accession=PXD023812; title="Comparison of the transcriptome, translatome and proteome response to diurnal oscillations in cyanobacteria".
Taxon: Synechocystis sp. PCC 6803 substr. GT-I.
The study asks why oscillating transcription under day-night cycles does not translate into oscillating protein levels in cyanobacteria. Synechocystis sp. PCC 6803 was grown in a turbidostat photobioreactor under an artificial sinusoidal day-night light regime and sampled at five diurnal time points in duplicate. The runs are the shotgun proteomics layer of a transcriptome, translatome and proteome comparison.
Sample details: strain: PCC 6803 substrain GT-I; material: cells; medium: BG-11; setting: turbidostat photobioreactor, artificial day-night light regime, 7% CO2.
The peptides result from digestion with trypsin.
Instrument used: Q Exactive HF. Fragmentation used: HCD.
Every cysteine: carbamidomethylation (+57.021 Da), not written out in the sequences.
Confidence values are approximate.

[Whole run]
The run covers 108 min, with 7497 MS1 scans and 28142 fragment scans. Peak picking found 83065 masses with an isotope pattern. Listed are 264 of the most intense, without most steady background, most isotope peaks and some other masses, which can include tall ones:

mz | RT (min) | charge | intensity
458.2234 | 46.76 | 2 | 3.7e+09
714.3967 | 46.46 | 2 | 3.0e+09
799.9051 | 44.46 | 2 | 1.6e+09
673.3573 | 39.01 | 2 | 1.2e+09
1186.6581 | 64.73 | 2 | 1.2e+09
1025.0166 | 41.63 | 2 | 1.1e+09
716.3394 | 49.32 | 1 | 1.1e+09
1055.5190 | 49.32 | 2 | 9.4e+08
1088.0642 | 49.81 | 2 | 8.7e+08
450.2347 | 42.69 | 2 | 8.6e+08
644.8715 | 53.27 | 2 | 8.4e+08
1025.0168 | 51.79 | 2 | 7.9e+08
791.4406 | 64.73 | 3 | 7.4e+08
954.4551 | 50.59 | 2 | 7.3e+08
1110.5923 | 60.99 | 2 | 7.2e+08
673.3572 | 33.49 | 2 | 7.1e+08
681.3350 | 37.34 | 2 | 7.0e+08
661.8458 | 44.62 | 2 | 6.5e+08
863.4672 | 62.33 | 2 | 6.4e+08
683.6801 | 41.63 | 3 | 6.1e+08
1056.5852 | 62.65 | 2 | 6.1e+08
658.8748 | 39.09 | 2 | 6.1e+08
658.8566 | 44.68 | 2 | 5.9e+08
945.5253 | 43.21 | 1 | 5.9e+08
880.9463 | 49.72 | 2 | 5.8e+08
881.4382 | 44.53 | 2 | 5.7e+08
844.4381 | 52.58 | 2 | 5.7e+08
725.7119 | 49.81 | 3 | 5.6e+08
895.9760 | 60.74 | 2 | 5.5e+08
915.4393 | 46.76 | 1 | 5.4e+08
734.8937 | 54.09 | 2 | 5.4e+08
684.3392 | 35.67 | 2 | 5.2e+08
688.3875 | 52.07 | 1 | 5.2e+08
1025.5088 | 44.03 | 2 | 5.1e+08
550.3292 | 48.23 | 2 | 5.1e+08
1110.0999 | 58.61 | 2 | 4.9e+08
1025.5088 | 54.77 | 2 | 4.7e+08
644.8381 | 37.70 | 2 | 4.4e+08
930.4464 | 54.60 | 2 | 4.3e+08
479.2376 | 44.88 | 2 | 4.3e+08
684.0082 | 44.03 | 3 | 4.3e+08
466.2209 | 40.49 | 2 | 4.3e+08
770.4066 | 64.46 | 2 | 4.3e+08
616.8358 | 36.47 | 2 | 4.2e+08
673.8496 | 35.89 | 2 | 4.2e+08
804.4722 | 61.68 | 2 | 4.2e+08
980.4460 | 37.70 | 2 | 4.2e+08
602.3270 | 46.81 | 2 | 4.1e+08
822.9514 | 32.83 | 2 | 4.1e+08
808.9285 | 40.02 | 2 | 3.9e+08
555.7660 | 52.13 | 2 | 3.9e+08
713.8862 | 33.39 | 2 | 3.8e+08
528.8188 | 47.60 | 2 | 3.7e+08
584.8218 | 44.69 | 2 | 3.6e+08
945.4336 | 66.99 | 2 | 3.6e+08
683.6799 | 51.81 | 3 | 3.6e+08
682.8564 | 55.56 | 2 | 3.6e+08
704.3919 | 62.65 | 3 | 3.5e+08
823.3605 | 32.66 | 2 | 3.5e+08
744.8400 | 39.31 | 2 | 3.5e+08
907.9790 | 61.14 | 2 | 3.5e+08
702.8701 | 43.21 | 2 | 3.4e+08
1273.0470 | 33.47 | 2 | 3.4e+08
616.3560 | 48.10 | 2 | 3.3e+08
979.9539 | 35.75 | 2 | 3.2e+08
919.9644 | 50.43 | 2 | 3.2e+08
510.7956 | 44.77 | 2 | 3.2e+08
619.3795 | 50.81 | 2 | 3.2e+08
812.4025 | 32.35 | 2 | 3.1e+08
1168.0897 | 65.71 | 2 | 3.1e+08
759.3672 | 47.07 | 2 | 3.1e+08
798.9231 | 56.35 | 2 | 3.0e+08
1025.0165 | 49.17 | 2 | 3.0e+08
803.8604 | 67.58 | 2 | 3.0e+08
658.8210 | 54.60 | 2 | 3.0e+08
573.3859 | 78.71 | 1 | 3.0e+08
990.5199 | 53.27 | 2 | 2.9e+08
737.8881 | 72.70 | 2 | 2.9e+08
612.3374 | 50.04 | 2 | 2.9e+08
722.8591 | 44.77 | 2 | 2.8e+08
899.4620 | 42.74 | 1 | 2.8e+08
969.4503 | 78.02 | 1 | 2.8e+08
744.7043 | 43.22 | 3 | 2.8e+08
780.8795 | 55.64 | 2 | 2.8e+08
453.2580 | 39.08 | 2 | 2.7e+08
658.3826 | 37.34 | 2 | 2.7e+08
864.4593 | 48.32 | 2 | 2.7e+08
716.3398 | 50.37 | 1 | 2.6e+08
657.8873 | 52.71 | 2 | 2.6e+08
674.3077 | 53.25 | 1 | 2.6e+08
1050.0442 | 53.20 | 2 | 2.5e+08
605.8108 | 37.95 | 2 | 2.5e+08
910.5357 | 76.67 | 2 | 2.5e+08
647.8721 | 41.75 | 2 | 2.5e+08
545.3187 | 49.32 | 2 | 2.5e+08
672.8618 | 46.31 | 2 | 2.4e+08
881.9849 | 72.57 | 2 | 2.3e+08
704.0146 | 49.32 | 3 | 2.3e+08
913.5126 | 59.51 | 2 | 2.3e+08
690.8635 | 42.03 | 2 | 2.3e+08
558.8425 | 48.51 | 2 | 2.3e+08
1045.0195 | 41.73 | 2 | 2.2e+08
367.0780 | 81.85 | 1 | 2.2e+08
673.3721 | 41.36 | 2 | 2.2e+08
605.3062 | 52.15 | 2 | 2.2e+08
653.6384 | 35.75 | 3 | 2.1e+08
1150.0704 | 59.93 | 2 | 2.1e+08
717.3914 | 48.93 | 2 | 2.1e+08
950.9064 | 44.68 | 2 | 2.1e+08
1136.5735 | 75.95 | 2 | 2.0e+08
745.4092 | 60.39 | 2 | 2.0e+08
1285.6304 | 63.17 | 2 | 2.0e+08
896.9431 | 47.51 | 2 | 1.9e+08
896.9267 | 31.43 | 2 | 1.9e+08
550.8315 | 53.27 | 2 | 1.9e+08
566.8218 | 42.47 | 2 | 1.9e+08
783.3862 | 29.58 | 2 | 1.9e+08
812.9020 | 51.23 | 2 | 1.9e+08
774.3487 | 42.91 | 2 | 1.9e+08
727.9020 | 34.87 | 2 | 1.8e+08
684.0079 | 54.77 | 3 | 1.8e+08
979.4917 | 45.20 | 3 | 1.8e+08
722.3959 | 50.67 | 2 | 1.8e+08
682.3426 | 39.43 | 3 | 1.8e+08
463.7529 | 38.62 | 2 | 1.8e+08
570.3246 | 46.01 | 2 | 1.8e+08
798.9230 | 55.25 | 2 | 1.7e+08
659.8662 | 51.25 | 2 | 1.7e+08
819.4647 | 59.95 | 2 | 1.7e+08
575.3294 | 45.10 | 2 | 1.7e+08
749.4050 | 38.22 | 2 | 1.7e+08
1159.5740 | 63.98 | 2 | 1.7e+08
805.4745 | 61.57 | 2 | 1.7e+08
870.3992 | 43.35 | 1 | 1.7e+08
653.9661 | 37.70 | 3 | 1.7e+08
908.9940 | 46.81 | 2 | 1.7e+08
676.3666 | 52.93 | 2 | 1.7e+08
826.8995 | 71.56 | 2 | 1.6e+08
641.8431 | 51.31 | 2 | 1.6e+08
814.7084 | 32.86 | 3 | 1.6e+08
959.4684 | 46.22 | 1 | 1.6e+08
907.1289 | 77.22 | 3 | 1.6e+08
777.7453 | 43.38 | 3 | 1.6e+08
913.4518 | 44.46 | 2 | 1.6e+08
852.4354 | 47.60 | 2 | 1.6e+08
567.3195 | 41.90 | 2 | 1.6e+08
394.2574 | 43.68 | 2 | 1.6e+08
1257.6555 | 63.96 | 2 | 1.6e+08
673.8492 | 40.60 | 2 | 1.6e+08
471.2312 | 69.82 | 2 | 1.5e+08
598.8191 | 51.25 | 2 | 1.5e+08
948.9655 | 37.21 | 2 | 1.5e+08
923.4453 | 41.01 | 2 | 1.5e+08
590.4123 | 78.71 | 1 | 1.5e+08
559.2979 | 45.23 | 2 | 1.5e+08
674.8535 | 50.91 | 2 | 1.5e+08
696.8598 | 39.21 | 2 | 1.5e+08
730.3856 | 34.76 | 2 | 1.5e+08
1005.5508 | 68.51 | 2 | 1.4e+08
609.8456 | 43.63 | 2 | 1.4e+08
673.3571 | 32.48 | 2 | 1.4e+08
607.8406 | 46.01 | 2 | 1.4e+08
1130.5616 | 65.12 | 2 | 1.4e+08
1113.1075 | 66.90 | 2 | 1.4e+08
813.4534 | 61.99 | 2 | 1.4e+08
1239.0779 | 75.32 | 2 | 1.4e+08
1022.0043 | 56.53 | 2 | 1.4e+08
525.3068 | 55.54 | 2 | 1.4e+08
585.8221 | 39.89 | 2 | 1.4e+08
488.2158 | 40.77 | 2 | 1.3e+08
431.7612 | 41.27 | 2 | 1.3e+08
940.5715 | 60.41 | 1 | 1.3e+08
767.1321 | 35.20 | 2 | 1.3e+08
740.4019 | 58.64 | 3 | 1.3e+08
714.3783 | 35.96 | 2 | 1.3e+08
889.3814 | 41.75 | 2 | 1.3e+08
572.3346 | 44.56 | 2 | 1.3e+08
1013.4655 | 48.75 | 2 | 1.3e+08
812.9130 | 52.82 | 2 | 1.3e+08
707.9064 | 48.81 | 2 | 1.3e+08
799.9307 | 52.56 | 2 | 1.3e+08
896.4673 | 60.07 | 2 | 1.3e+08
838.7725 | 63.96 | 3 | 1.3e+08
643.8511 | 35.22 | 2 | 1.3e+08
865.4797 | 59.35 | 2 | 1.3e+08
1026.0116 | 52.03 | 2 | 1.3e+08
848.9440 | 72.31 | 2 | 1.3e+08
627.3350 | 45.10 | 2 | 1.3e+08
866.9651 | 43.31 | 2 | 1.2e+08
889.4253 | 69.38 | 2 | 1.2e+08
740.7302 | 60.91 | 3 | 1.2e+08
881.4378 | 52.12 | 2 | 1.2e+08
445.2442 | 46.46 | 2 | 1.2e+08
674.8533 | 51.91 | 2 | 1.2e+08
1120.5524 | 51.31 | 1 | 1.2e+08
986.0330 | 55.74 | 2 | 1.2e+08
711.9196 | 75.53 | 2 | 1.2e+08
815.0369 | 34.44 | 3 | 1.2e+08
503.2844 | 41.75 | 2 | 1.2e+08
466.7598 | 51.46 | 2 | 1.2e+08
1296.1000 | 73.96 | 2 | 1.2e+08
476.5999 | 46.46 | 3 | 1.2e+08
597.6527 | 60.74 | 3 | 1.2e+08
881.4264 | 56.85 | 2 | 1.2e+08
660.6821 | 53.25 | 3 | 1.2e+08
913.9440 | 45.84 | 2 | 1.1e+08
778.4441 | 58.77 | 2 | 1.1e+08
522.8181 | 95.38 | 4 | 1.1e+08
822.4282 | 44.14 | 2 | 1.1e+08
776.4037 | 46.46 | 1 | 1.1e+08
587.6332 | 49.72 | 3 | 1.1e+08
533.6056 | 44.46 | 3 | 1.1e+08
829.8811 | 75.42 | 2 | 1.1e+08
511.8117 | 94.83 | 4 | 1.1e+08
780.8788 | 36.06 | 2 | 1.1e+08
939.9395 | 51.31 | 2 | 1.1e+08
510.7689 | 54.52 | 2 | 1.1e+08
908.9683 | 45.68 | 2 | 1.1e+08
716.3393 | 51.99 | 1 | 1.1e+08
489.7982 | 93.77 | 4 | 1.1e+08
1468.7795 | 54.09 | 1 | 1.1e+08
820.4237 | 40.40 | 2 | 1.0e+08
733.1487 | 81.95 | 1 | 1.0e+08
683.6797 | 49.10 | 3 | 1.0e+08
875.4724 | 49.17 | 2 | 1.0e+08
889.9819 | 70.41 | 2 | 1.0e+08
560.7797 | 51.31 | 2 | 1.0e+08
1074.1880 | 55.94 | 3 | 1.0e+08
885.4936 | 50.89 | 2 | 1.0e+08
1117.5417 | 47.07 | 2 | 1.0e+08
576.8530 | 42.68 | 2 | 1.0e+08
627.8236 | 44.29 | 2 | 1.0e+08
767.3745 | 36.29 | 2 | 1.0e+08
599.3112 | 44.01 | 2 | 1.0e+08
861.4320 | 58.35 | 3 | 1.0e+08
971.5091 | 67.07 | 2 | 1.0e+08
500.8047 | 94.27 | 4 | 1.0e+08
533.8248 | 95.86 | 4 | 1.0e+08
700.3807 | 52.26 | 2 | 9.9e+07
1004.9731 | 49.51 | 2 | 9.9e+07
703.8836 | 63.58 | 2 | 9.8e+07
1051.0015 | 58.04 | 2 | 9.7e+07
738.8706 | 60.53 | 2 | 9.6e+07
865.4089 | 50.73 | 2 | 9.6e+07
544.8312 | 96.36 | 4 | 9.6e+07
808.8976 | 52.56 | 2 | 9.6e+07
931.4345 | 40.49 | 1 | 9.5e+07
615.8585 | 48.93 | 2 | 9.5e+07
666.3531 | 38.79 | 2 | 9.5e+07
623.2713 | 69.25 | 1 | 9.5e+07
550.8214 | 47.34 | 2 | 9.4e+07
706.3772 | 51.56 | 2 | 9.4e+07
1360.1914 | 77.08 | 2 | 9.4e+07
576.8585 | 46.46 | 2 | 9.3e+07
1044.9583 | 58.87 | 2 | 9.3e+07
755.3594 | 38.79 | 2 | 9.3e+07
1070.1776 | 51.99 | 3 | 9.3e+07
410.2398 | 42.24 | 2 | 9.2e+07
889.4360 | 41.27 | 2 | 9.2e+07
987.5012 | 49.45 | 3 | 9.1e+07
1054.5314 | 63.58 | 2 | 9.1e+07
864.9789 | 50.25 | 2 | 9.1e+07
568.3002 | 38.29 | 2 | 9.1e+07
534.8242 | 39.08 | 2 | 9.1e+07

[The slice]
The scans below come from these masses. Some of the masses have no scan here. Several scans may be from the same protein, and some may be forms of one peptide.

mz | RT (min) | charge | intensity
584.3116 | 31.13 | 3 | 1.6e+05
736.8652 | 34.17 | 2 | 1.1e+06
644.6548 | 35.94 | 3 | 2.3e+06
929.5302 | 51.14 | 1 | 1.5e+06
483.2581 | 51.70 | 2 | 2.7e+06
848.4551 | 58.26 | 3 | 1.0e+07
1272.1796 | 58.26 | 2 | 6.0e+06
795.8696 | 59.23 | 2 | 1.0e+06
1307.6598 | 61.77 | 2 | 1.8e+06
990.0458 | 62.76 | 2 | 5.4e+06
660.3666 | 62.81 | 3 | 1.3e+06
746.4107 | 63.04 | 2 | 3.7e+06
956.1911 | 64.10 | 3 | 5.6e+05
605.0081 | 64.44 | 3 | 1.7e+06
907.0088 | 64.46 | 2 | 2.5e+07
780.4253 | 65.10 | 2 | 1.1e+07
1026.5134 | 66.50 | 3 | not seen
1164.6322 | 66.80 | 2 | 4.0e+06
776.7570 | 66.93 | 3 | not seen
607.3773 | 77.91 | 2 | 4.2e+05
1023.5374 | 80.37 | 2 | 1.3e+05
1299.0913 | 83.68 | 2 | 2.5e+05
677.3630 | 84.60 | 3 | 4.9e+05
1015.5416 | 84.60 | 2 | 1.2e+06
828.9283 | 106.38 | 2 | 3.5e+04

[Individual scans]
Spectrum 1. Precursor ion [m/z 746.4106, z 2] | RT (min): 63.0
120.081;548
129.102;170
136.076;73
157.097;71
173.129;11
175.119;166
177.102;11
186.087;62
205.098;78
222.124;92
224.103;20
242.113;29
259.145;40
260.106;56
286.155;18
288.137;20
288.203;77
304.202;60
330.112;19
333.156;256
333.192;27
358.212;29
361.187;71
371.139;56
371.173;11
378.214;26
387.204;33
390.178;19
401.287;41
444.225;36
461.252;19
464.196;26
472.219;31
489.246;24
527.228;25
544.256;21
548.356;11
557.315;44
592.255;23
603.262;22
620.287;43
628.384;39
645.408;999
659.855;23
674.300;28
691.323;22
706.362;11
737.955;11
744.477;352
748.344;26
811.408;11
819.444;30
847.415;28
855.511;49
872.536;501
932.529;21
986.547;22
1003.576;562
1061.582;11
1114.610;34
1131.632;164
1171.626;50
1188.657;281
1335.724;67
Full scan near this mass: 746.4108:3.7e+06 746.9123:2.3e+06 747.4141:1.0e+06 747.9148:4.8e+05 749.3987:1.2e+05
Matched peaks:
175.119 → y1
288.203 → y2
401.287 → y3
548.356 → y4
645.408 → y5
744.477 → y6
872.536 → y7
1003.576 → y8
1131.632 → y9
1188.657 → y10
1335.724 → y11
157.097 → b2
361.187 → b4
489.246 → b5
620.287 → b6
748.344 → b7
847.415 → b8
628.384 → y5-NH3
855.511 → y7-NH3
986.547 → y8-NH3
1114.610 → y9-NH3
1171.626 → y10-NH3
659.855 → y11-NH3(2+)
286.155 → b3-H2O
472.219 → b5-NH3
603.262 → b6-NH3
129.102 → a2
333.192 → a4
461.252 → a5
177.102 → int. FG-CO
186.087 → int. GQ
205.098 → int. FG
260.106 → int. QM
333.156 → int. FGQ
358.212 → int. PFL
464.196 → int. FGQM
120.081 → imm F
Peptide: GVFGQMQVPFLIR
P(correct): 0.99

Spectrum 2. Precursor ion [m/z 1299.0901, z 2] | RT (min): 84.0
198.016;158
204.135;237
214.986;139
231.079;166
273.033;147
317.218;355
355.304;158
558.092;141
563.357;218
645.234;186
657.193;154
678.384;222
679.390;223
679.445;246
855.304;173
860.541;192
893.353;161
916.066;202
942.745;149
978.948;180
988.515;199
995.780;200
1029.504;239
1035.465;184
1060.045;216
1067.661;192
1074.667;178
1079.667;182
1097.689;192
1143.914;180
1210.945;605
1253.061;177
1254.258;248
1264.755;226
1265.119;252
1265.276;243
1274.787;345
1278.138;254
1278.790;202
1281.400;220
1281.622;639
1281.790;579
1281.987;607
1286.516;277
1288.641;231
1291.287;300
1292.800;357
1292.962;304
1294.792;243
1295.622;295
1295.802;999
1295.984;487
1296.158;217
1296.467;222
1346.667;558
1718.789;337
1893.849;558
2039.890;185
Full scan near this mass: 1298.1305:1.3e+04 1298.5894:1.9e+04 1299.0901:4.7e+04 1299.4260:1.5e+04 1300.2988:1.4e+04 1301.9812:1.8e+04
Matched peaks: no assignments
Peptide: unknown

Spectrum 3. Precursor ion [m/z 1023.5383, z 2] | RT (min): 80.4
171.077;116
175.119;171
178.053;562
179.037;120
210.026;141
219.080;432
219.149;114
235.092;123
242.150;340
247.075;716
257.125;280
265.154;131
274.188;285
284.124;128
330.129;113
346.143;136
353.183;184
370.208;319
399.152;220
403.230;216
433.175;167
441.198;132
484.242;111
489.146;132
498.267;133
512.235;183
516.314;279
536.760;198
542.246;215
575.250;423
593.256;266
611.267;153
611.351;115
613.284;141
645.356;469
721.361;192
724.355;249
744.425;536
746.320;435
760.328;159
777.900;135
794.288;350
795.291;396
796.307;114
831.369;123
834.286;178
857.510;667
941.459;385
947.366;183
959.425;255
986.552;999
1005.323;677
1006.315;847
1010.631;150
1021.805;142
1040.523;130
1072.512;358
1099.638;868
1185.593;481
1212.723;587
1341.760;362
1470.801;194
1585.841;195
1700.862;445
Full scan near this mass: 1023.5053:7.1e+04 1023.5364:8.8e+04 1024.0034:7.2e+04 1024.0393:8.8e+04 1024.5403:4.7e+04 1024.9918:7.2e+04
Matched peaks:
265.154 → y2
433.175 → b4
760.328 → b7
831.369 → b8
959.425 → b9
1072.512 → b10
1185.593 → b11
Peptide: M(ox)EGVQQAAQLIQQLQVFV
P(correct): 0.90
Apparently also in the isolation window: DMVDDEELLELVELEVR, 2+, precursor 1023.50. Ions: y1 175.119, b2 247.075, y2 274.188, b3 346.143, y3 403.230, y4 516.314, y5 645.356, y6 744.425, b7 834.286, y7 857.510, b8 947.366, y8 986.552, y9 1099.638, y10 1212.723, y11 1341.760, y12 1470.801, y13 1585.841, y14 1700.862

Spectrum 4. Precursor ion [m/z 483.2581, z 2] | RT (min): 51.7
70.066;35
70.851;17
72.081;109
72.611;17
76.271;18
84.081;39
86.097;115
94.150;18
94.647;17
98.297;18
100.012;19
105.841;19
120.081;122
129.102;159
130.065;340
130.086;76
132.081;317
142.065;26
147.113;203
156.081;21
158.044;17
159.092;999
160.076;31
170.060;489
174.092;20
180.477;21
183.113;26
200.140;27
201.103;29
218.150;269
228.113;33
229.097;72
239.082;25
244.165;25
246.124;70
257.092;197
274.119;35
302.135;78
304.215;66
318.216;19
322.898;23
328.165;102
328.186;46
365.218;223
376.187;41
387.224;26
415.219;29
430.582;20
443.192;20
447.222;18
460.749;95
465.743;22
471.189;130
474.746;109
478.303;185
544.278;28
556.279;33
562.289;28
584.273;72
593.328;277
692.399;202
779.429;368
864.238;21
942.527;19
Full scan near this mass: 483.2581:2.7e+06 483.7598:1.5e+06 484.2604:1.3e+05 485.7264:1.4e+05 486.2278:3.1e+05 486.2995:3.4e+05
Matched peaks:
147.113 → y1
218.150 → y2
365.218 → y3
478.303 → y4
593.328 → y5
692.399 → y6
779.429 → y7
274.119 → b2
129.102 → y1-H2O
130.086 → y1-NH3
200.140 → y2-H2O
246.124 → a2
474.746 → prec-NH3(2+)
302.135 → int. SVD
328.186 → int. VDL
376.187 → int. DLF
415.219 → int. SVDL
447.222 → int. DLFA
72.081 → imm V
84.081 → imm K-NH3
86.097 → imm L/I
120.081 → imm F
159.092 → imm W
Peptide: WSVDLFAK
P(correct): 0.99

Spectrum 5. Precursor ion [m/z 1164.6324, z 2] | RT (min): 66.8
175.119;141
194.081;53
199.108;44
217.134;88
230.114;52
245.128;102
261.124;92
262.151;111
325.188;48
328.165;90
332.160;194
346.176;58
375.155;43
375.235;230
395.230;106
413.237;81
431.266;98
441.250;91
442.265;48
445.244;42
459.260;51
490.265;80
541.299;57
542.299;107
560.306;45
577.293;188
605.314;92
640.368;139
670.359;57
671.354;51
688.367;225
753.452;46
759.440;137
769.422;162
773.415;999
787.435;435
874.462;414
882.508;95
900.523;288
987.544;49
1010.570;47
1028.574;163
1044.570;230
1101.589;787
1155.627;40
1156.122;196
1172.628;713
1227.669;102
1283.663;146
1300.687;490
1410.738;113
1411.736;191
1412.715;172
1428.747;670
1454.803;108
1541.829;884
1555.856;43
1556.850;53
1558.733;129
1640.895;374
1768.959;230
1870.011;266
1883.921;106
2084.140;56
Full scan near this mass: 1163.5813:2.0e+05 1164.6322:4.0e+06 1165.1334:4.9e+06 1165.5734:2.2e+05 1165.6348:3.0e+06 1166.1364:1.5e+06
Matched peaks:
175.119 → y1
262.151 → y2
375.235 → y3
490.265 → y4
577.293 → y5
773.415 → y7
874.462 → y8
987.544 → y9
1044.570 → y10
1101.589 → y11
1172.628 → y12
1300.687 → y13
1428.747 → y14
1541.829 → y15
1640.895 → y16
1768.959 → y17
1870.011 → y18
2084.140 → y20
245.128 → b2
346.176 → b3
459.260 → b4
560.306 → b5
688.367 → b6
787.435 → b7
900.523 → b8
1028.574 → b9
1227.669 → b11
1454.803 → b14
1555.856 → b15
1283.663 → y13-NH3
1410.738 → y14-H2O
328.165 → b3-H2O
441.250 → b4-H2O
542.299 → b5-H2O
670.359 → b6-H2O
769.422 → b7-H2O
882.508 → b8-H2O
1010.570 → b9-H2O
217.134 → a2
431.266 → a4
759.440 → a7
1155.627 → prec-H2O(2+)
1156.122 → prec-NH3(2+)
199.108 → int. PT
230.114 → int. TQ
413.237 → int. PTLT
442.265 → int. LTQV
541.299 → int. PTLTQ
640.368 → int. PTLTQV
1411.736 → y14-H2O M+1
1556.850 → b15 M+1
Peptide: FPTLTQVIQQAGGLTPVSDISR
P(correct): 0.99

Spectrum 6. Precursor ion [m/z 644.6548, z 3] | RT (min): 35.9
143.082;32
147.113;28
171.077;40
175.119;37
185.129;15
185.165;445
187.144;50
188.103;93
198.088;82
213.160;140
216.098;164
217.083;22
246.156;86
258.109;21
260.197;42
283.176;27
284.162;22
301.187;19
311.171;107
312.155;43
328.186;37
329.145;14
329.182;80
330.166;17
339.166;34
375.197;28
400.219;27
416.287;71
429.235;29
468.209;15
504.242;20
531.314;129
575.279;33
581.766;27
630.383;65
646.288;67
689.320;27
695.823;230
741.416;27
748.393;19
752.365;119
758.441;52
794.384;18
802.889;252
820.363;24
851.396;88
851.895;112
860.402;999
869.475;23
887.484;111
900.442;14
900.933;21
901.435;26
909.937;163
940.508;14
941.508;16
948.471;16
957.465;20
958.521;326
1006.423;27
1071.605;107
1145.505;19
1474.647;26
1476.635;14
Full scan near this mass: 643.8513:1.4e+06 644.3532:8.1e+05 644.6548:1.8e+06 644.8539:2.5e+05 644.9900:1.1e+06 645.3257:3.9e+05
Matched peaks:
175.119 → y1
246.156 → y2
375.197 → y3
188.103 → y3(2+)
504.242 → y4
575.279 → y5
689.320 → y6
820.363 → y7
1006.423 → y9
581.766 → y10(2+)
646.288 → y11(2+)
695.823 → y12(2+)
752.365 → y13(2+)
802.889 → y14(2+)
860.402 → y15(2+)
909.937 → y16(2+)
213.160 → b2
328.186 → b3
429.235 → b4
1145.505 → y10-NH3
851.396 → y15-H2O(2+)
851.895 → y15-NH3(2+)
900.933 → y16-H2O(2+)
185.165 → a2
217.083 → int. DT
312.155 → int. DTL-H2O
330.166 → int. DTL
901.435 → y16-H2O(2+) M+1
Peptide: LVDTLVERGEMNAEEAR
P(correct): 0.99

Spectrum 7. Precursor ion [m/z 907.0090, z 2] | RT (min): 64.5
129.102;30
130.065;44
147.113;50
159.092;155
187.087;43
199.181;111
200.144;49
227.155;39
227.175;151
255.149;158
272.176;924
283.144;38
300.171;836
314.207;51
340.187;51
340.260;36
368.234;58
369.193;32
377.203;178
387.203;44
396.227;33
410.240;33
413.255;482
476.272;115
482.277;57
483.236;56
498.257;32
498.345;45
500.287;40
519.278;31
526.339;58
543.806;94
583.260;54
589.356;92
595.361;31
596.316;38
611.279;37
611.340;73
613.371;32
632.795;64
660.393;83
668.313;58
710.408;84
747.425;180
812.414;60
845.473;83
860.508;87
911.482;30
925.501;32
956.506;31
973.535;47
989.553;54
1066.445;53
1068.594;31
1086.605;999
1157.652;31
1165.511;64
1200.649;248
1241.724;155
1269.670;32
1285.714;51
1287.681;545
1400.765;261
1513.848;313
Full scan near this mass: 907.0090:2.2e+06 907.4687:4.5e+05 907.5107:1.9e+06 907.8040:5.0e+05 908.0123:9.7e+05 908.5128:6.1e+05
Matched peaks:
147.113 → y1
377.203 → y3
476.272 → y4
589.356 → y5
660.393 → y6
747.425 → y7
860.508 → y8
989.553 → y9
1086.605 → y10
543.806 → y10(2+)
1200.649 → y11
1287.681 → y12
1400.765 → y13
1513.848 → y14
300.171 → b2
413.255 → b3
526.339 → b4
613.371 → b5
129.102 → y1-H2O
1068.594 → y10-H2O
1269.670 → y12-H2O
595.361 → b5-H2O
272.176 → a2
498.345 → a4
199.181 → int. IL-CO
227.175 → int. IL
314.207 → int. LLS
340.187 → int. PEL
340.260 → int. ILL
498.257 → int. PELSA
611.340 → int. PELSAL
159.092 → imm W
Peptide: WILLSNPELSALVTEK
P(correct): 0.99

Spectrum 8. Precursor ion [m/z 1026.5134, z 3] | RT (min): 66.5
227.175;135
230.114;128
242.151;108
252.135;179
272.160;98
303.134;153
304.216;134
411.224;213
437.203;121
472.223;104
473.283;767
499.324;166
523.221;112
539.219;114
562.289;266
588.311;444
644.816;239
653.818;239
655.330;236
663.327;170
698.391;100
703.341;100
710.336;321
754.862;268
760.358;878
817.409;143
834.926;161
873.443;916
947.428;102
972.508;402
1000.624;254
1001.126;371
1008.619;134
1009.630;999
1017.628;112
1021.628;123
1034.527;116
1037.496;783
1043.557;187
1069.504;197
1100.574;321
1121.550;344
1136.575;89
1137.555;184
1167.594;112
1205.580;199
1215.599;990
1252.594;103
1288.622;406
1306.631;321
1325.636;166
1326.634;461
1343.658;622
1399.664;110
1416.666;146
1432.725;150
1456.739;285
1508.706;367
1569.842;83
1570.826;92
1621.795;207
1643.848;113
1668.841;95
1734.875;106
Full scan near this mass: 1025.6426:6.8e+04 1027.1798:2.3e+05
Matched peaks:
473.283 → y4
588.311 → y5
703.341 → y6
760.358 → y7
873.443 → y8
972.508 → y9
1043.557 → y10
1100.574 → y11
1215.599 → y12
1343.658 → y13
1456.739 → y14
227.175 → b2
562.289 → b5
817.409 → b8
1037.496 → b10
1205.580 → b12
1306.631 → b13
1508.706 → b15
1621.795 → b16
1734.875 → b17
1325.636 → y13-H2O
1326.634 → y13-NH3
663.327 → y13-H2O(2+)
1288.622 → b13-H2O
242.151 → int. LQ
472.223 → int. PATMA
Peptide: LLGYDPGTGYPATMALLQN(deam)GAVIGDN(deam)NAIR
P(correct): 0.95

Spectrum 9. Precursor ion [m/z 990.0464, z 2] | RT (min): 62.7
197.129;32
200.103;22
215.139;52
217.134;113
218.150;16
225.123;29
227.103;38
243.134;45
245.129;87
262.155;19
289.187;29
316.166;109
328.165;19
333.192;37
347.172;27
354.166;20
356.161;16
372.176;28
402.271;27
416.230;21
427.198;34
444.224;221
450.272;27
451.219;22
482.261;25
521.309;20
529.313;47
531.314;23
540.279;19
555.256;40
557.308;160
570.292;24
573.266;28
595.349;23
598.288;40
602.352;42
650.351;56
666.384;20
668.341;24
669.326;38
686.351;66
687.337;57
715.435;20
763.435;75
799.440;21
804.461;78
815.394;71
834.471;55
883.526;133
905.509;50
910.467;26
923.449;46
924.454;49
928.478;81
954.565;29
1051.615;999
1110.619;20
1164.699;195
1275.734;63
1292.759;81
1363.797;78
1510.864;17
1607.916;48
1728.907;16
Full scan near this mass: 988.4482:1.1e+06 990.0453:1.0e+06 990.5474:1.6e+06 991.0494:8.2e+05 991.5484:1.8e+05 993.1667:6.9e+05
Matched peaks:
218.150 → y2
289.187 → y3
402.271 → y4
531.314 → y5
602.352 → y6
715.435 → y7
883.526 → y9
954.565 → y10
1051.615 → y11
1164.699 → y12
1292.759 → y13
1363.797 → y14
1510.864 → y15
1607.916 → y16
804.461 → y16(2+)
243.134 → b2
372.176 → b3
687.337 → b6
815.394 → b7
928.478 → b8
1275.734 → y13-NH3
225.123 → b2-H2O
354.166 → b3-H2O
451.219 → b4-H2O
598.288 → b5-H2O
669.326 → b6-H2O
910.467 → b8-H2O
215.139 → a2
200.103 → int. AQ
217.134 → int. PF-CO
227.103 → int. EP
245.129 → int. PF
316.166 → int. PFA
347.172 → int. FAQ
444.224 → int. PFAQ
450.272 → int. PAPAI
482.261 → int. PAIAE
521.309 → int. PAPAIA
557.308 → int. PFAQL
595.349 → int. PAIAEI
Peptide: EIEPFAQLPAPAIAEIAAK
P(correct): 0.99

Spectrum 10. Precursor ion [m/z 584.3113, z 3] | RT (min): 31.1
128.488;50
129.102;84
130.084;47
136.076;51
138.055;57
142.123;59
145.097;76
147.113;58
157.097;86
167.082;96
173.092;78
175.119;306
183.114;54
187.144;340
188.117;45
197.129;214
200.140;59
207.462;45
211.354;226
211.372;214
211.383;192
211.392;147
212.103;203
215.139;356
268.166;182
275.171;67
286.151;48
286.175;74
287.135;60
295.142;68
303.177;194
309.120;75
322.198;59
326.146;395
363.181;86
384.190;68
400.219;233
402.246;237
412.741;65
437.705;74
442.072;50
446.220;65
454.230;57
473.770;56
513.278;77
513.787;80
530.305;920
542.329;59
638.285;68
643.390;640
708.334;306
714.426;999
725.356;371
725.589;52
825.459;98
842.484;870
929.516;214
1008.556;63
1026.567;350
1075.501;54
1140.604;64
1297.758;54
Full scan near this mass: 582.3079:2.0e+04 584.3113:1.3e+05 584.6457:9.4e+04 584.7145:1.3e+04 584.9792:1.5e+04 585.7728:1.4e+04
Matched peaks:
175.119 → y1
303.177 → y2
402.246 → y3
530.305 → y4
643.390 → y5
322.198 → y5(2+)
714.426 → y6
842.484 → y7
929.516 → y8
1026.567 → y9
513.787 → y9(2+)
1140.604 → y10
215.139 → b2
286.175 → b3
400.219 → b4
725.356 → b7
286.151 → y2-NH3
513.278 → y4-NH3
825.459 → y7-NH3
1008.556 → y9-H2O
197.129 → b2-H2O
268.166 → b3-H2O
708.334 → b7-NH3
187.144 → a2
145.097 → int. TA-CO
173.092 → int. TA
212.103 → int. NP
287.135 → int. TAN
326.146 → int. NPN
384.190 → int. TANP
638.285 → int. PNNPSQ
Peptide: ITANPNNPSQAIQVQR
P(correct): 0.99

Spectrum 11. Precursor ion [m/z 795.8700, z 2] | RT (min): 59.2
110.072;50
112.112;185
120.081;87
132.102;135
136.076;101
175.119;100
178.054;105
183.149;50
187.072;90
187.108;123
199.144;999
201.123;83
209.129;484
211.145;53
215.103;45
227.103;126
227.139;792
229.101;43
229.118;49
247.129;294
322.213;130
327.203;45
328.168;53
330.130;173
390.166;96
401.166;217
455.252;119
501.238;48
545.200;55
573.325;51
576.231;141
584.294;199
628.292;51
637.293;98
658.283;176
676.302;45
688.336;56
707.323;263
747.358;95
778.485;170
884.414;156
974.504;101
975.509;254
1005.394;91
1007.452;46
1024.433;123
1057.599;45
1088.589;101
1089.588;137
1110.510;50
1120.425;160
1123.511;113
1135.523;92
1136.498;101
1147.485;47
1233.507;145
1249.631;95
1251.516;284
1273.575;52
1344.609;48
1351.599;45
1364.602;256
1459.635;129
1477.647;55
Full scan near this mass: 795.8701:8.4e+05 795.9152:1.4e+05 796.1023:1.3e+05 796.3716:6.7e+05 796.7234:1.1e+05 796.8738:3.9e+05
Matched peaks:
132.102 → y1
247.129 → y2
707.323 → y6
1007.452 → y8
1136.498 → y9
1251.516 → y10
1364.602 → y11
227.139 → b2
455.252 → b4
584.294 → b5
747.358 → b6
884.414 → b7
1110.510 → b9
1273.575 → b10
637.293 → b10(2+)
1344.609 → b11
1459.635 → b12
229.118 → y2-H2O
1233.507 → y10-H2O
209.129 → b2-H2O
322.213 → b3-H2O
628.292 → b10-H2O(2+)
112.112 → a1
199.144 → a2
187.072 → int. AD
201.123 → int. SL
227.103 → int. PE
390.166 → int. PEY
545.200 → int. DEYH
576.231 → int. PEYAD
110.072 → imm H
136.076 → imm Y
Peptide: (+26)-ISLDEYHPEYADL
P(correct): 0.70

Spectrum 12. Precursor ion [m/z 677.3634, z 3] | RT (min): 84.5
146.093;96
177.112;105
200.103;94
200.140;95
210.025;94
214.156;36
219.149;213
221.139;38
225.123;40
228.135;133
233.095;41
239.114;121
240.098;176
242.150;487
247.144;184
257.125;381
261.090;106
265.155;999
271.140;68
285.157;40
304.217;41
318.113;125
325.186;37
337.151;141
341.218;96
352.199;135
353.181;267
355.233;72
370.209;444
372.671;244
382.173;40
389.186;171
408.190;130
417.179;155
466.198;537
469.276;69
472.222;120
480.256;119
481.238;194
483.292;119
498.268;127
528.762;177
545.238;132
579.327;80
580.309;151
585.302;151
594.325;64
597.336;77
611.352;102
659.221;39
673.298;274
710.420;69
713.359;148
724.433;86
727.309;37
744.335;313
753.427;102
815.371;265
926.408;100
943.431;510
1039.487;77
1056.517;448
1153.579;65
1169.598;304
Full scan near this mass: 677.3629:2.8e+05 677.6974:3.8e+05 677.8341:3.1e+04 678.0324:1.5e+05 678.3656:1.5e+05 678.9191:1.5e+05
Compared with scan 3, the neutral mass is about 15.99 Da lighter. The peaks in common include that scan's y2. Shifted by that mass: that scan's b4 to 417.179, b7 to 744.335, b8 to 815.371, b9 to 943.431, b10 to 1056.517.
Matched peaks:
265.155 → y2
261.090 → b2
318.113 → b3
417.179 → b4
545.238 → b5
673.298 → b6
744.335 → b7
815.371 → b8
943.431 → b9
1056.517 → b10
1169.598 → b11
247.144 → y2-H2O
727.309 → b7-NH3
926.408 → b9-NH3
1039.487 → b10-NH3
233.095 → a2
389.186 → a4
271.140 → int. QAA
285.157 → int. GVQ
341.218 → int. LQV
355.233 → int. QLI
370.209 → int. IQQ
469.276 → int. QLQV
483.292 → int. QLIQ
498.268 → int. QQLQ
Peptide: MEGVQQAAQLIQQLQVFV
P(correct): 0.99

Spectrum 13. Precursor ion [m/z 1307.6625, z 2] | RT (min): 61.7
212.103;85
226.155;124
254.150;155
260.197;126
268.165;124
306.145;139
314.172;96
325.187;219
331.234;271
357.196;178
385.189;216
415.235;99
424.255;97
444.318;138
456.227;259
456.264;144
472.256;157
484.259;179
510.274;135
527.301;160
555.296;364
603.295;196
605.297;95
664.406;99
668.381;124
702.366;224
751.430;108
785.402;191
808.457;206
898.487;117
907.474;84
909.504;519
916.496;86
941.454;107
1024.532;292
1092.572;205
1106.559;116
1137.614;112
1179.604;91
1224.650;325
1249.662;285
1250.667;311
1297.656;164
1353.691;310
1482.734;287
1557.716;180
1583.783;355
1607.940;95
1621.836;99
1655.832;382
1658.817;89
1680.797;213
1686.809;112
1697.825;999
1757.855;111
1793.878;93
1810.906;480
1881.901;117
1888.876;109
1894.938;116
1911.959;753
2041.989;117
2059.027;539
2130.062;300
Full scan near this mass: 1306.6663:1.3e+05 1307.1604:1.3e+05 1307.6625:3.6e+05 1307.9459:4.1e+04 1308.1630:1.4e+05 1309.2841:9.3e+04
Matched peaks:
260.197 → y2
331.234 → y3
444.318 → y4
664.406 → y6
751.430 → y7
808.457 → y8
909.504 → y9
1024.532 → y10
1137.614 → y11
1224.650 → y12
1353.691 → y13
1482.734 → y14
1583.783 → y15
1697.825 → y16
1810.906 → y17
1911.959 → y18
2059.027 → y19
2130.062 → y20
385.189 → b4
484.259 → b5
555.296 → b6
702.366 → b7
916.496 → b9
1680.797 → y16-NH3
1793.878 → y17-NH3
1894.938 → y18-NH3
2041.989 → y19-NH3
1106.559 → y21-NH3(2+)
785.402 → b8-H2O
898.487 → b9-H2O
1686.809 → b16-H2O
357.196 → a4
456.264 → a5
527.301 → a6
254.150 → int. GPV
268.165 → int. PVA
325.187 → int. GPVA
415.235 → int. PVAF
Peptide: VMGPVAFTINTEESLDTGSGYIAIK picked at isotope +1
P(correct): 0.99

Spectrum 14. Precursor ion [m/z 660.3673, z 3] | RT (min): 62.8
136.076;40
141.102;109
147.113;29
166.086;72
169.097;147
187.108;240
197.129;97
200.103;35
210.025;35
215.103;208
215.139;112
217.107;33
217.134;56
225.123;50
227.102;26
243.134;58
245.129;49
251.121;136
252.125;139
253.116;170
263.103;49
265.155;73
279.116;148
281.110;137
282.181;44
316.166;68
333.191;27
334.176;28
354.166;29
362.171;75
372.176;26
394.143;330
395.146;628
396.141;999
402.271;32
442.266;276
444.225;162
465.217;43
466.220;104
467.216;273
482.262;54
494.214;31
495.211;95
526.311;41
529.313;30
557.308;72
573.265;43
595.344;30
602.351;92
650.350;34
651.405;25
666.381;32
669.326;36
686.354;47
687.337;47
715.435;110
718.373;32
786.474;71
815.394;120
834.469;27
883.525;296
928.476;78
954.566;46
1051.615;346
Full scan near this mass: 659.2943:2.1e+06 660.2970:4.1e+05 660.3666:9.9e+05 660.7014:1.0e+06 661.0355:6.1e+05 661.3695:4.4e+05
Same neutral mass as scan 9, at another charge and at about the same time. The peaks in common include that scan's b7, b8, y4, y6, y7, y9, y10 and y11.
Matched peaks:
147.113 → y1
402.271 → y4
602.351 → y6
715.435 → y7
786.474 → y8
883.525 → y9
442.266 → y9(2+)
954.566 → y10
1051.615 → y11
526.311 → y11(2+)
243.134 → b2
372.176 → b3
687.337 → b6
815.394 → b7
928.476 → b8
225.123 → b2-H2O
354.166 → b3-H2O
669.326 → b6-H2O
215.139 → a2
282.181 → int. LPA
316.166 → int. PFA
444.225 → int. PFAQ
482.262 → int. PAIAE
557.308 → int. PFAQL
595.344 → int. PAIAEI
Peptide: EIEPFAQLPAPAIAEIAAK
P(correct): 0.99

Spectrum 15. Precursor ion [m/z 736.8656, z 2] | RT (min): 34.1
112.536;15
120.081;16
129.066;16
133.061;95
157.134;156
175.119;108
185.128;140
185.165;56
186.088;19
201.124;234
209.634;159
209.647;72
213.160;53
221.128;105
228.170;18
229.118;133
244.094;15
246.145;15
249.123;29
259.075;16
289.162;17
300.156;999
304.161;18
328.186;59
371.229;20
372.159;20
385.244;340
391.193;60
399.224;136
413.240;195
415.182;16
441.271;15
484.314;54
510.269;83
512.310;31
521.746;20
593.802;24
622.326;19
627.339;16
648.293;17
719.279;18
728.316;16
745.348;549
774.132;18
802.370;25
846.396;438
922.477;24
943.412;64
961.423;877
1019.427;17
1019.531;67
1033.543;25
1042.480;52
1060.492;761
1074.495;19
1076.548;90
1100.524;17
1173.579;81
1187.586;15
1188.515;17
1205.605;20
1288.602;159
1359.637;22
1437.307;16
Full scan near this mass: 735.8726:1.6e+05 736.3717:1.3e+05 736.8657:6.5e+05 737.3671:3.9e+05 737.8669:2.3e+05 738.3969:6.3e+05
Matched peaks:
175.119 → y1
304.161 → y2
391.193 → y3
648.293 → y5
745.348 → y6
846.396 → y7
961.423 → y8
1060.492 → y9
1173.579 → y10
1288.602 → y11
1359.637 → y12
185.128 → b2
300.156 → b3
413.240 → b4
512.310 → b5
627.339 → b6
728.316 → y6-NH3
943.412 → y8-H2O
1042.480 → y9-H2O
521.746 → y9-H2O(2+)
157.134 → a2
385.244 → a4
484.314 → a5
185.165 → int. IV-CO
201.124 → int. DI-CO
213.160 → int. IV
229.118 → int. DI
328.186 → int. DIV
399.224 → int. ADIV
Peptide: LADIVDTPQESER
P(correct): 0.99

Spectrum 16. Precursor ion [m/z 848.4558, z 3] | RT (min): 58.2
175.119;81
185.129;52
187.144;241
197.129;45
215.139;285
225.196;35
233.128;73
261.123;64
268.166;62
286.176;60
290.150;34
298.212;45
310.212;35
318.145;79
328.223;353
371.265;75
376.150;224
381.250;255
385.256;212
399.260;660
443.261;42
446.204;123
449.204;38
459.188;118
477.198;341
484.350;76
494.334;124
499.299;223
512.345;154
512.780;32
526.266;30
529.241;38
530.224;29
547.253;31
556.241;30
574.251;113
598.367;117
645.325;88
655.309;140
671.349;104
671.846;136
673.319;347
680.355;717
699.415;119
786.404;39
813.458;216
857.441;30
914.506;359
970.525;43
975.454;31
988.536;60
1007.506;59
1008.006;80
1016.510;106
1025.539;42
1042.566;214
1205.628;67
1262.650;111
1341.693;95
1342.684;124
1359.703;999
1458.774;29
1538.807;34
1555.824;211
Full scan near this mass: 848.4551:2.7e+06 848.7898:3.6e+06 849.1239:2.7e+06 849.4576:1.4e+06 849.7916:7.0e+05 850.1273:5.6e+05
Matched peaks:
175.119 → y1
385.256 → y3
499.299 → y4
598.367 → y5
699.415 → y6
813.458 → y7
914.506 → y8
1042.566 → y9
1205.628 → y10
1262.650 → y11
1359.703 → y12
680.355 → y12(2+)
1458.774 → y13
1555.824 → y14
1016.510 → y18(2+)
215.139 → b2
328.223 → b3
399.260 → b4
512.345 → b5
988.536 → b9
1025.539 → y9-NH3
512.780 → y9-H2O(2+)
1341.693 → y12-H2O
1342.684 → y12-NH3
671.349 → y12-H2O(2+)
671.846 → y12-NH3(2+)
1538.807 → y14-NH3
1007.506 → y18-H2O(2+)
1008.006 → y18-NH3(2+)
197.129 → b2-H2O
310.212 → b3-H2O
381.250 → b4-H2O
494.334 → b5-H2O
970.525 → b9-H2O
187.144 → a2
371.265 → a4
484.350 → a5
185.129 → int. LA
233.128 → int. PY-CO
261.123 → int. PY
298.212 → int. ILA
318.145 → int. PGY
376.150 → int. PYD
446.204 → int. PGYQ
477.198 → int. PYDT
547.253 → int. PGYQT
574.251 → int. PYDTP
673.319 → int. PYDTPV
Peptide: TILAIPYDTPVPGYQTNTVNPLR
P(correct): 0.99

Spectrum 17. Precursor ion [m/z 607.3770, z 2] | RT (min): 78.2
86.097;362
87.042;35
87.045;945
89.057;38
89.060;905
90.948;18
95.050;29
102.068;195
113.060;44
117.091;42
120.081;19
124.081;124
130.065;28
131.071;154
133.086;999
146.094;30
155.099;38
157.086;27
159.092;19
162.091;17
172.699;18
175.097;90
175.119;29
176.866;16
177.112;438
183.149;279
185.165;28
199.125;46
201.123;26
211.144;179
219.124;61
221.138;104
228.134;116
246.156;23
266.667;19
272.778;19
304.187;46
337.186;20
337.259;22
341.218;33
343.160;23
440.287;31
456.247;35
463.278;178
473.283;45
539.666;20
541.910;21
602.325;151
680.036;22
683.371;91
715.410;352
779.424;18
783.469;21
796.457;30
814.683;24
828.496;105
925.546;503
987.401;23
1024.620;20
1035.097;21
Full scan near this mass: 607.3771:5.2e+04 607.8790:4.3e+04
Matched peaks: no assignments
Peptide: no reliable match

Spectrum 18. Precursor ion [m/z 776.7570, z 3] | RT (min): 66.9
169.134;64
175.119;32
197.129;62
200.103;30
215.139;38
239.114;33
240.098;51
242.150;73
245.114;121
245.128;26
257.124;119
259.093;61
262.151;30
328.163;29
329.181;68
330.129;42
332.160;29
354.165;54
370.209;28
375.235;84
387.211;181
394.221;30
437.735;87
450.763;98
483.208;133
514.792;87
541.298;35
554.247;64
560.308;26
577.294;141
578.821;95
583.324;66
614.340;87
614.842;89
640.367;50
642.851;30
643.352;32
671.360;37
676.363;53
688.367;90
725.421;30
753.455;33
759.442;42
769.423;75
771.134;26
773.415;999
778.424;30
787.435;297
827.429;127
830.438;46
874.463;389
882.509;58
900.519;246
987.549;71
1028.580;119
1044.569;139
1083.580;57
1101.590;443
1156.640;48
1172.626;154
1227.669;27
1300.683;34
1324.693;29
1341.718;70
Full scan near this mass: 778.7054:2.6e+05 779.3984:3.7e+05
Same neutral mass as scan 5, in a different charge state and at about the same time. Recurring here: scan 5's y5, y7, y8, y9, y10, y11, y12 and y13.
Matched peaks:
175.119 → y1
262.151 → y2
375.235 → y3
577.294 → y5
676.363 → y6
773.415 → y7
387.211 → y7(2+)
874.463 → y8
437.735 → y8(2+)
987.549 → y9
1044.569 → y10
1101.590 → y11
1172.626 → y12
1300.683 → y13
245.128 → b2
560.308 → b5
688.367 → b6
787.435 → b7
900.519 → b8
1028.580 → b9
1156.640 → b10
1227.669 → b11
1341.718 → b13
1083.580 → y11-H2O
328.163 → b3-H2O
769.423 → b7-H2O
882.509 → b8-H2O
1324.693 → b13-NH3
759.442 → a7
169.134 → int. PV-CO
197.129 → int. PV
200.103 → int. QA
215.139 → int. TL
242.150 → int. IQ
257.124 → int. QQ
329.181 → int. TQV
370.209 → int. IQQ
541.298 → int. PTLTQ
640.367 → int. PTLTQV
Peptide: FPTLTQVIQQAGGLTPVSDISR
P(correct): 0.95
Could also be: PFTLTQVIQQAGGLTPVSDISR (0.05)

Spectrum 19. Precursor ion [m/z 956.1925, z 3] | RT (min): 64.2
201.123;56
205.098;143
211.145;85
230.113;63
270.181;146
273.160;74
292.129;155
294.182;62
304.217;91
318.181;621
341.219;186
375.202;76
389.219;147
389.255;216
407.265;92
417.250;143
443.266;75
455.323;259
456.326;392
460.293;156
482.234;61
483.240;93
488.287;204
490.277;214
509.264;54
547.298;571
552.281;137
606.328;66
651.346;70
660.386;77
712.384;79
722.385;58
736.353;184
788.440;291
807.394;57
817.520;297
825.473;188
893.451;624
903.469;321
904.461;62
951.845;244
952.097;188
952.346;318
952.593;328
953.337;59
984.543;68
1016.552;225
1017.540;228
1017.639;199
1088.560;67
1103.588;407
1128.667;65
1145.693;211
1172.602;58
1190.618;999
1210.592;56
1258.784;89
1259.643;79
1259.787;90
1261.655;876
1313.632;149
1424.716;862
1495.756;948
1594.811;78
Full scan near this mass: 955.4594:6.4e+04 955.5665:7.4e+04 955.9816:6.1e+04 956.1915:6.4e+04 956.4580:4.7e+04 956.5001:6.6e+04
Matched peaks:
294.182 → y2
407.265 → y3
817.520 → y7
1017.639 → y9
1145.693 → y10
1258.784 → y11
736.353 → b6
1017.540 → b9
509.264 → b9(2+)
1088.560 → b10
389.255 → y3-H2O
1128.667 → y10-NH3
1172.602 → b11-NH3
201.123 → a2
1259.787 → y11 M+1
Peptide: IDTDKYPAIATQYQIQSLPTLVLFK
P(correct): 0.90
Apparently also in the isolation window: FGLVAYASSLDQIGPFAR, 2+, precursor 956.50. Ions: b2 205.098, b3 318.181, b4 417.250, b5 488.287, y4 490.277, y5 547.298, b6 651.346, y6 660.386, b7 722.385, y7 788.440, y8 903.469, y9 1016.552, y10 1103.588, y11 1190.618, y12 1261.655, y13 1424.716, y14 1495.756

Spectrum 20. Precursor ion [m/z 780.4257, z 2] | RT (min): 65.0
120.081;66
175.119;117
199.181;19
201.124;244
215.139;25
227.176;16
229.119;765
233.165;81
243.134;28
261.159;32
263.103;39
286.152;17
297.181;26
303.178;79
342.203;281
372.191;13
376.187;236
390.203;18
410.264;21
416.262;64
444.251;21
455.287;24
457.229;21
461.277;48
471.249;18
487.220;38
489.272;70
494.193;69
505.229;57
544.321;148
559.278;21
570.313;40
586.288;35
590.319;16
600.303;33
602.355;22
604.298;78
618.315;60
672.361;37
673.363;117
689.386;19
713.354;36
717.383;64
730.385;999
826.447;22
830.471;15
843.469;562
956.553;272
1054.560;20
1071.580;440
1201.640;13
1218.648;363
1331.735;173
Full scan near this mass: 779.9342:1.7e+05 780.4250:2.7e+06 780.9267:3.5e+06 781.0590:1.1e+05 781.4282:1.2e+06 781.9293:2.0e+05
Matched peaks:
175.119 → y1
303.178 → y2
416.262 → y3
544.321 → y4
673.363 → y5
730.385 → y6
843.469 → y7
956.553 → y8
1071.580 → y9
1218.648 → y10
1331.735 → y11
229.119 → b2
342.203 → b3
489.272 → b4
604.298 → b5
717.383 → b6
830.471 → b7
286.152 → y2-NH3
713.354 → y6-NH3
826.447 → y7-NH3
1054.560 → y9-NH3
586.288 → b5-H2O
201.124 → a2
461.277 → a4
689.386 → a6
199.181 → int. LL-CO
215.139 → int. EL-CO
227.176 → int. LL
233.165 → int. LF-CO
243.134 → int. EL
261.159 → int. LF
263.103 → int. FD
372.191 → int. ELF-H2O
376.187 → int. LFD
390.203 → int. ELF
505.229 → int. ELFD
120.081 → imm F
Peptide: VELFDLLGEQLQR
P(correct): 0.99

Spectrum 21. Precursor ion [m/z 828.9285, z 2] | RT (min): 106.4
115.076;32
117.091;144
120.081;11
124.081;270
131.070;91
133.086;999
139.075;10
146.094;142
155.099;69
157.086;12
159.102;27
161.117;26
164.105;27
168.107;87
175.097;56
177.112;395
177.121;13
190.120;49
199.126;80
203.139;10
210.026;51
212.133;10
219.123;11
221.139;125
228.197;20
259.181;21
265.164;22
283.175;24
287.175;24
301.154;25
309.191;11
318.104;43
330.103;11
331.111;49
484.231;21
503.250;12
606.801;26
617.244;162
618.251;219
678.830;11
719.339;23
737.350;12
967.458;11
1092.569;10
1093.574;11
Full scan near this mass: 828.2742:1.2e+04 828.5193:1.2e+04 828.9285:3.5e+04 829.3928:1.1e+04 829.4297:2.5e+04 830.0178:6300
Matched peaks:
203.139 → y2
287.175 → b2
503.250 → b4
737.350 → b6
719.339 → b6-H2O
967.458 → b8-H2O
259.181 → a2
120.081 → imm F
Peptide: (+26)-IFTDFSFTNLELLA
P(correct): 0.40

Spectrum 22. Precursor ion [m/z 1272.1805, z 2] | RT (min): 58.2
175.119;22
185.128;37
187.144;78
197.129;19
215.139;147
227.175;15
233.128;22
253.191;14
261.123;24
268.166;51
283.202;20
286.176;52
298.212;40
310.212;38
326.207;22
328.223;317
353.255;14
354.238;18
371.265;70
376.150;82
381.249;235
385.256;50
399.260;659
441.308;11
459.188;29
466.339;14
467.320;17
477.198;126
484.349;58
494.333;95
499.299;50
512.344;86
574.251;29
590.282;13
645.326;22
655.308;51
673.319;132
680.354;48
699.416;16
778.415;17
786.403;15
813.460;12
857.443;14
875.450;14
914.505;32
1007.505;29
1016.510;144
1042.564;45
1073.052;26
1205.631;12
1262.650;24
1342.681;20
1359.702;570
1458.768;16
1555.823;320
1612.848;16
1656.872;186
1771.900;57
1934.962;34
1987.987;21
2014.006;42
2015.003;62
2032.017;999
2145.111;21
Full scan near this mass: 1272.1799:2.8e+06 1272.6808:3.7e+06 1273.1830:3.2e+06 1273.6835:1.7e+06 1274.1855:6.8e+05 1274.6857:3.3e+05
Same neutral mass as scan 16, at another charge and at about the same time. Recurring here: that scan's y9, y10, y11, y12, y12(2+), y13, y14 and y18(2+).
Matched peaks:
175.119 → y1
385.256 → y3
499.299 → y4
699.416 → y6
813.460 → y7
914.505 → y8
1042.564 → y9
1205.631 → y10
1262.650 → y11
1359.702 → y12
680.354 → y12(2+)
1458.768 → y13
1555.823 → y14
778.415 → y14(2+)
1656.872 → y15
1771.900 → y16
1934.962 → y17
2032.017 → y18
1016.510 → y18(2+)
2145.111 → y19
1073.052 → y19(2+)
215.139 → b2
328.223 → b3
399.260 → b4
512.344 → b5
1342.681 → y12-NH3
2014.006 → y18-H2O
2015.003 → y18-NH3
1007.505 → y18-H2O(2+)
197.129 → b2-H2O
310.212 → b3-H2O
381.249 → b4-H2O
494.333 → b5-H2O
187.144 → a2
371.265 → a4
484.349 → a5
185.128 → int. LA
227.175 → int. IL
233.128 → int. PY-CO
261.123 → int. PY
298.212 → int. ILA
376.150 → int. PYD
477.198 → int. PYDT
574.251 → int. PYDTP
673.319 → int. PYDTPV
Peptide: TILAIPYDTPVPGYQTNTVNPLR
P(correct): 0.99

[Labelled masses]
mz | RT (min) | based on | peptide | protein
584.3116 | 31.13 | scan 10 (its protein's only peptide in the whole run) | ITANPNNPSQAIQVQR | Slr2015 protein (P73235) (rests on one peptide)
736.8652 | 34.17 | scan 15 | LADIVDTPQESER | hlyB
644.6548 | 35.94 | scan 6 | LVDTLVERGEMNAEEAR | Slr0455 protein (P74694)
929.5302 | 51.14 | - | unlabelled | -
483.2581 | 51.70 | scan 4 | WSVDLFAK | glgP
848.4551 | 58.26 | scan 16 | TILAIPYDTPVPGYQTNTVNPLR | glgP
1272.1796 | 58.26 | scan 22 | TILAIPYDTPVPGYQTNTVNPLR | glgP
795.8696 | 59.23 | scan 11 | (+26)-ISLDEYHPEYADL (uncertain) | glgP, if the peptide is right
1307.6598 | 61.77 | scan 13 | VMGPVAFTINTEESLDTGSGYIAIK picked at isotope +1 | Slr1900 protein (P73328)
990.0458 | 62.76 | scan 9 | EIEPFAQLPAPAIAEIAAK | hlyB
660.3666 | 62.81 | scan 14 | EIEPFAQLPAPAIAEIAAK | hlyB
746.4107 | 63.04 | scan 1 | GVFGQMQVPFLIR | hlyB
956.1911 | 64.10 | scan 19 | IDTDKYPAIATQYQIQSLPTLVLFK | slr0233
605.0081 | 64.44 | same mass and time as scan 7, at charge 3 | WILLSNPELSALVTEK | glgP
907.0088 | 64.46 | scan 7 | WILLSNPELSALVTEK | glgP
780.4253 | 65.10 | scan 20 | VELFDLLGEQLQR | hlyB
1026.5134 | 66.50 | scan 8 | LLGYDPGTGYPATMALLQN(deam)GAVIGDN(deam)NAIR | hlyB
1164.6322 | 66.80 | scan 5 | FPTLTQVIQQAGGLTPVSDISR | gumB
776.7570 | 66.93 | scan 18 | FPTLTQVIQQAGGLTPVSDISR | gumB
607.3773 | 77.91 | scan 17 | unlabelled | -
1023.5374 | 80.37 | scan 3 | M(ox)EGVQQAAQLIQQLQVFV | slr0233
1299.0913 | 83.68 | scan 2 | unlabelled | -
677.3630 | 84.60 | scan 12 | MEGVQQAAQLIQQLQVFV | slr0233
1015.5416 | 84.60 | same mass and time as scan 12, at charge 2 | MEGVQQAAQLIQQLQVFV | slr0233
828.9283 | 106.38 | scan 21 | (+26)-IFTDFSFTNLELLA (only a guess) | Slr1900 protein (P73328), if the peptide is right

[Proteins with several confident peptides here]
- Scans 1, 8, 9, 14, 15 and 20: 5 peptides of HlyB family (hlyB, P74176). These scans cover residues 14-32, 64-93, 137-149, 365-377 and 742-754 of its 1011 residues.
- Scans 3, 12 and 19: 2 peptides of Thioredoxin-like protein slr0233 (slr0233, P52232). These scans cover residues 56-80 and 88-105 of its 105 residues.
- Scans 4, 7, 16 and 22: 3 peptides of Alpha-1,4 glucan phosphorylase (glgP, P73546). These scans cover residues 239-261, 398-405 and 502-517 of its 855 residues. Scan 11 may belong here too.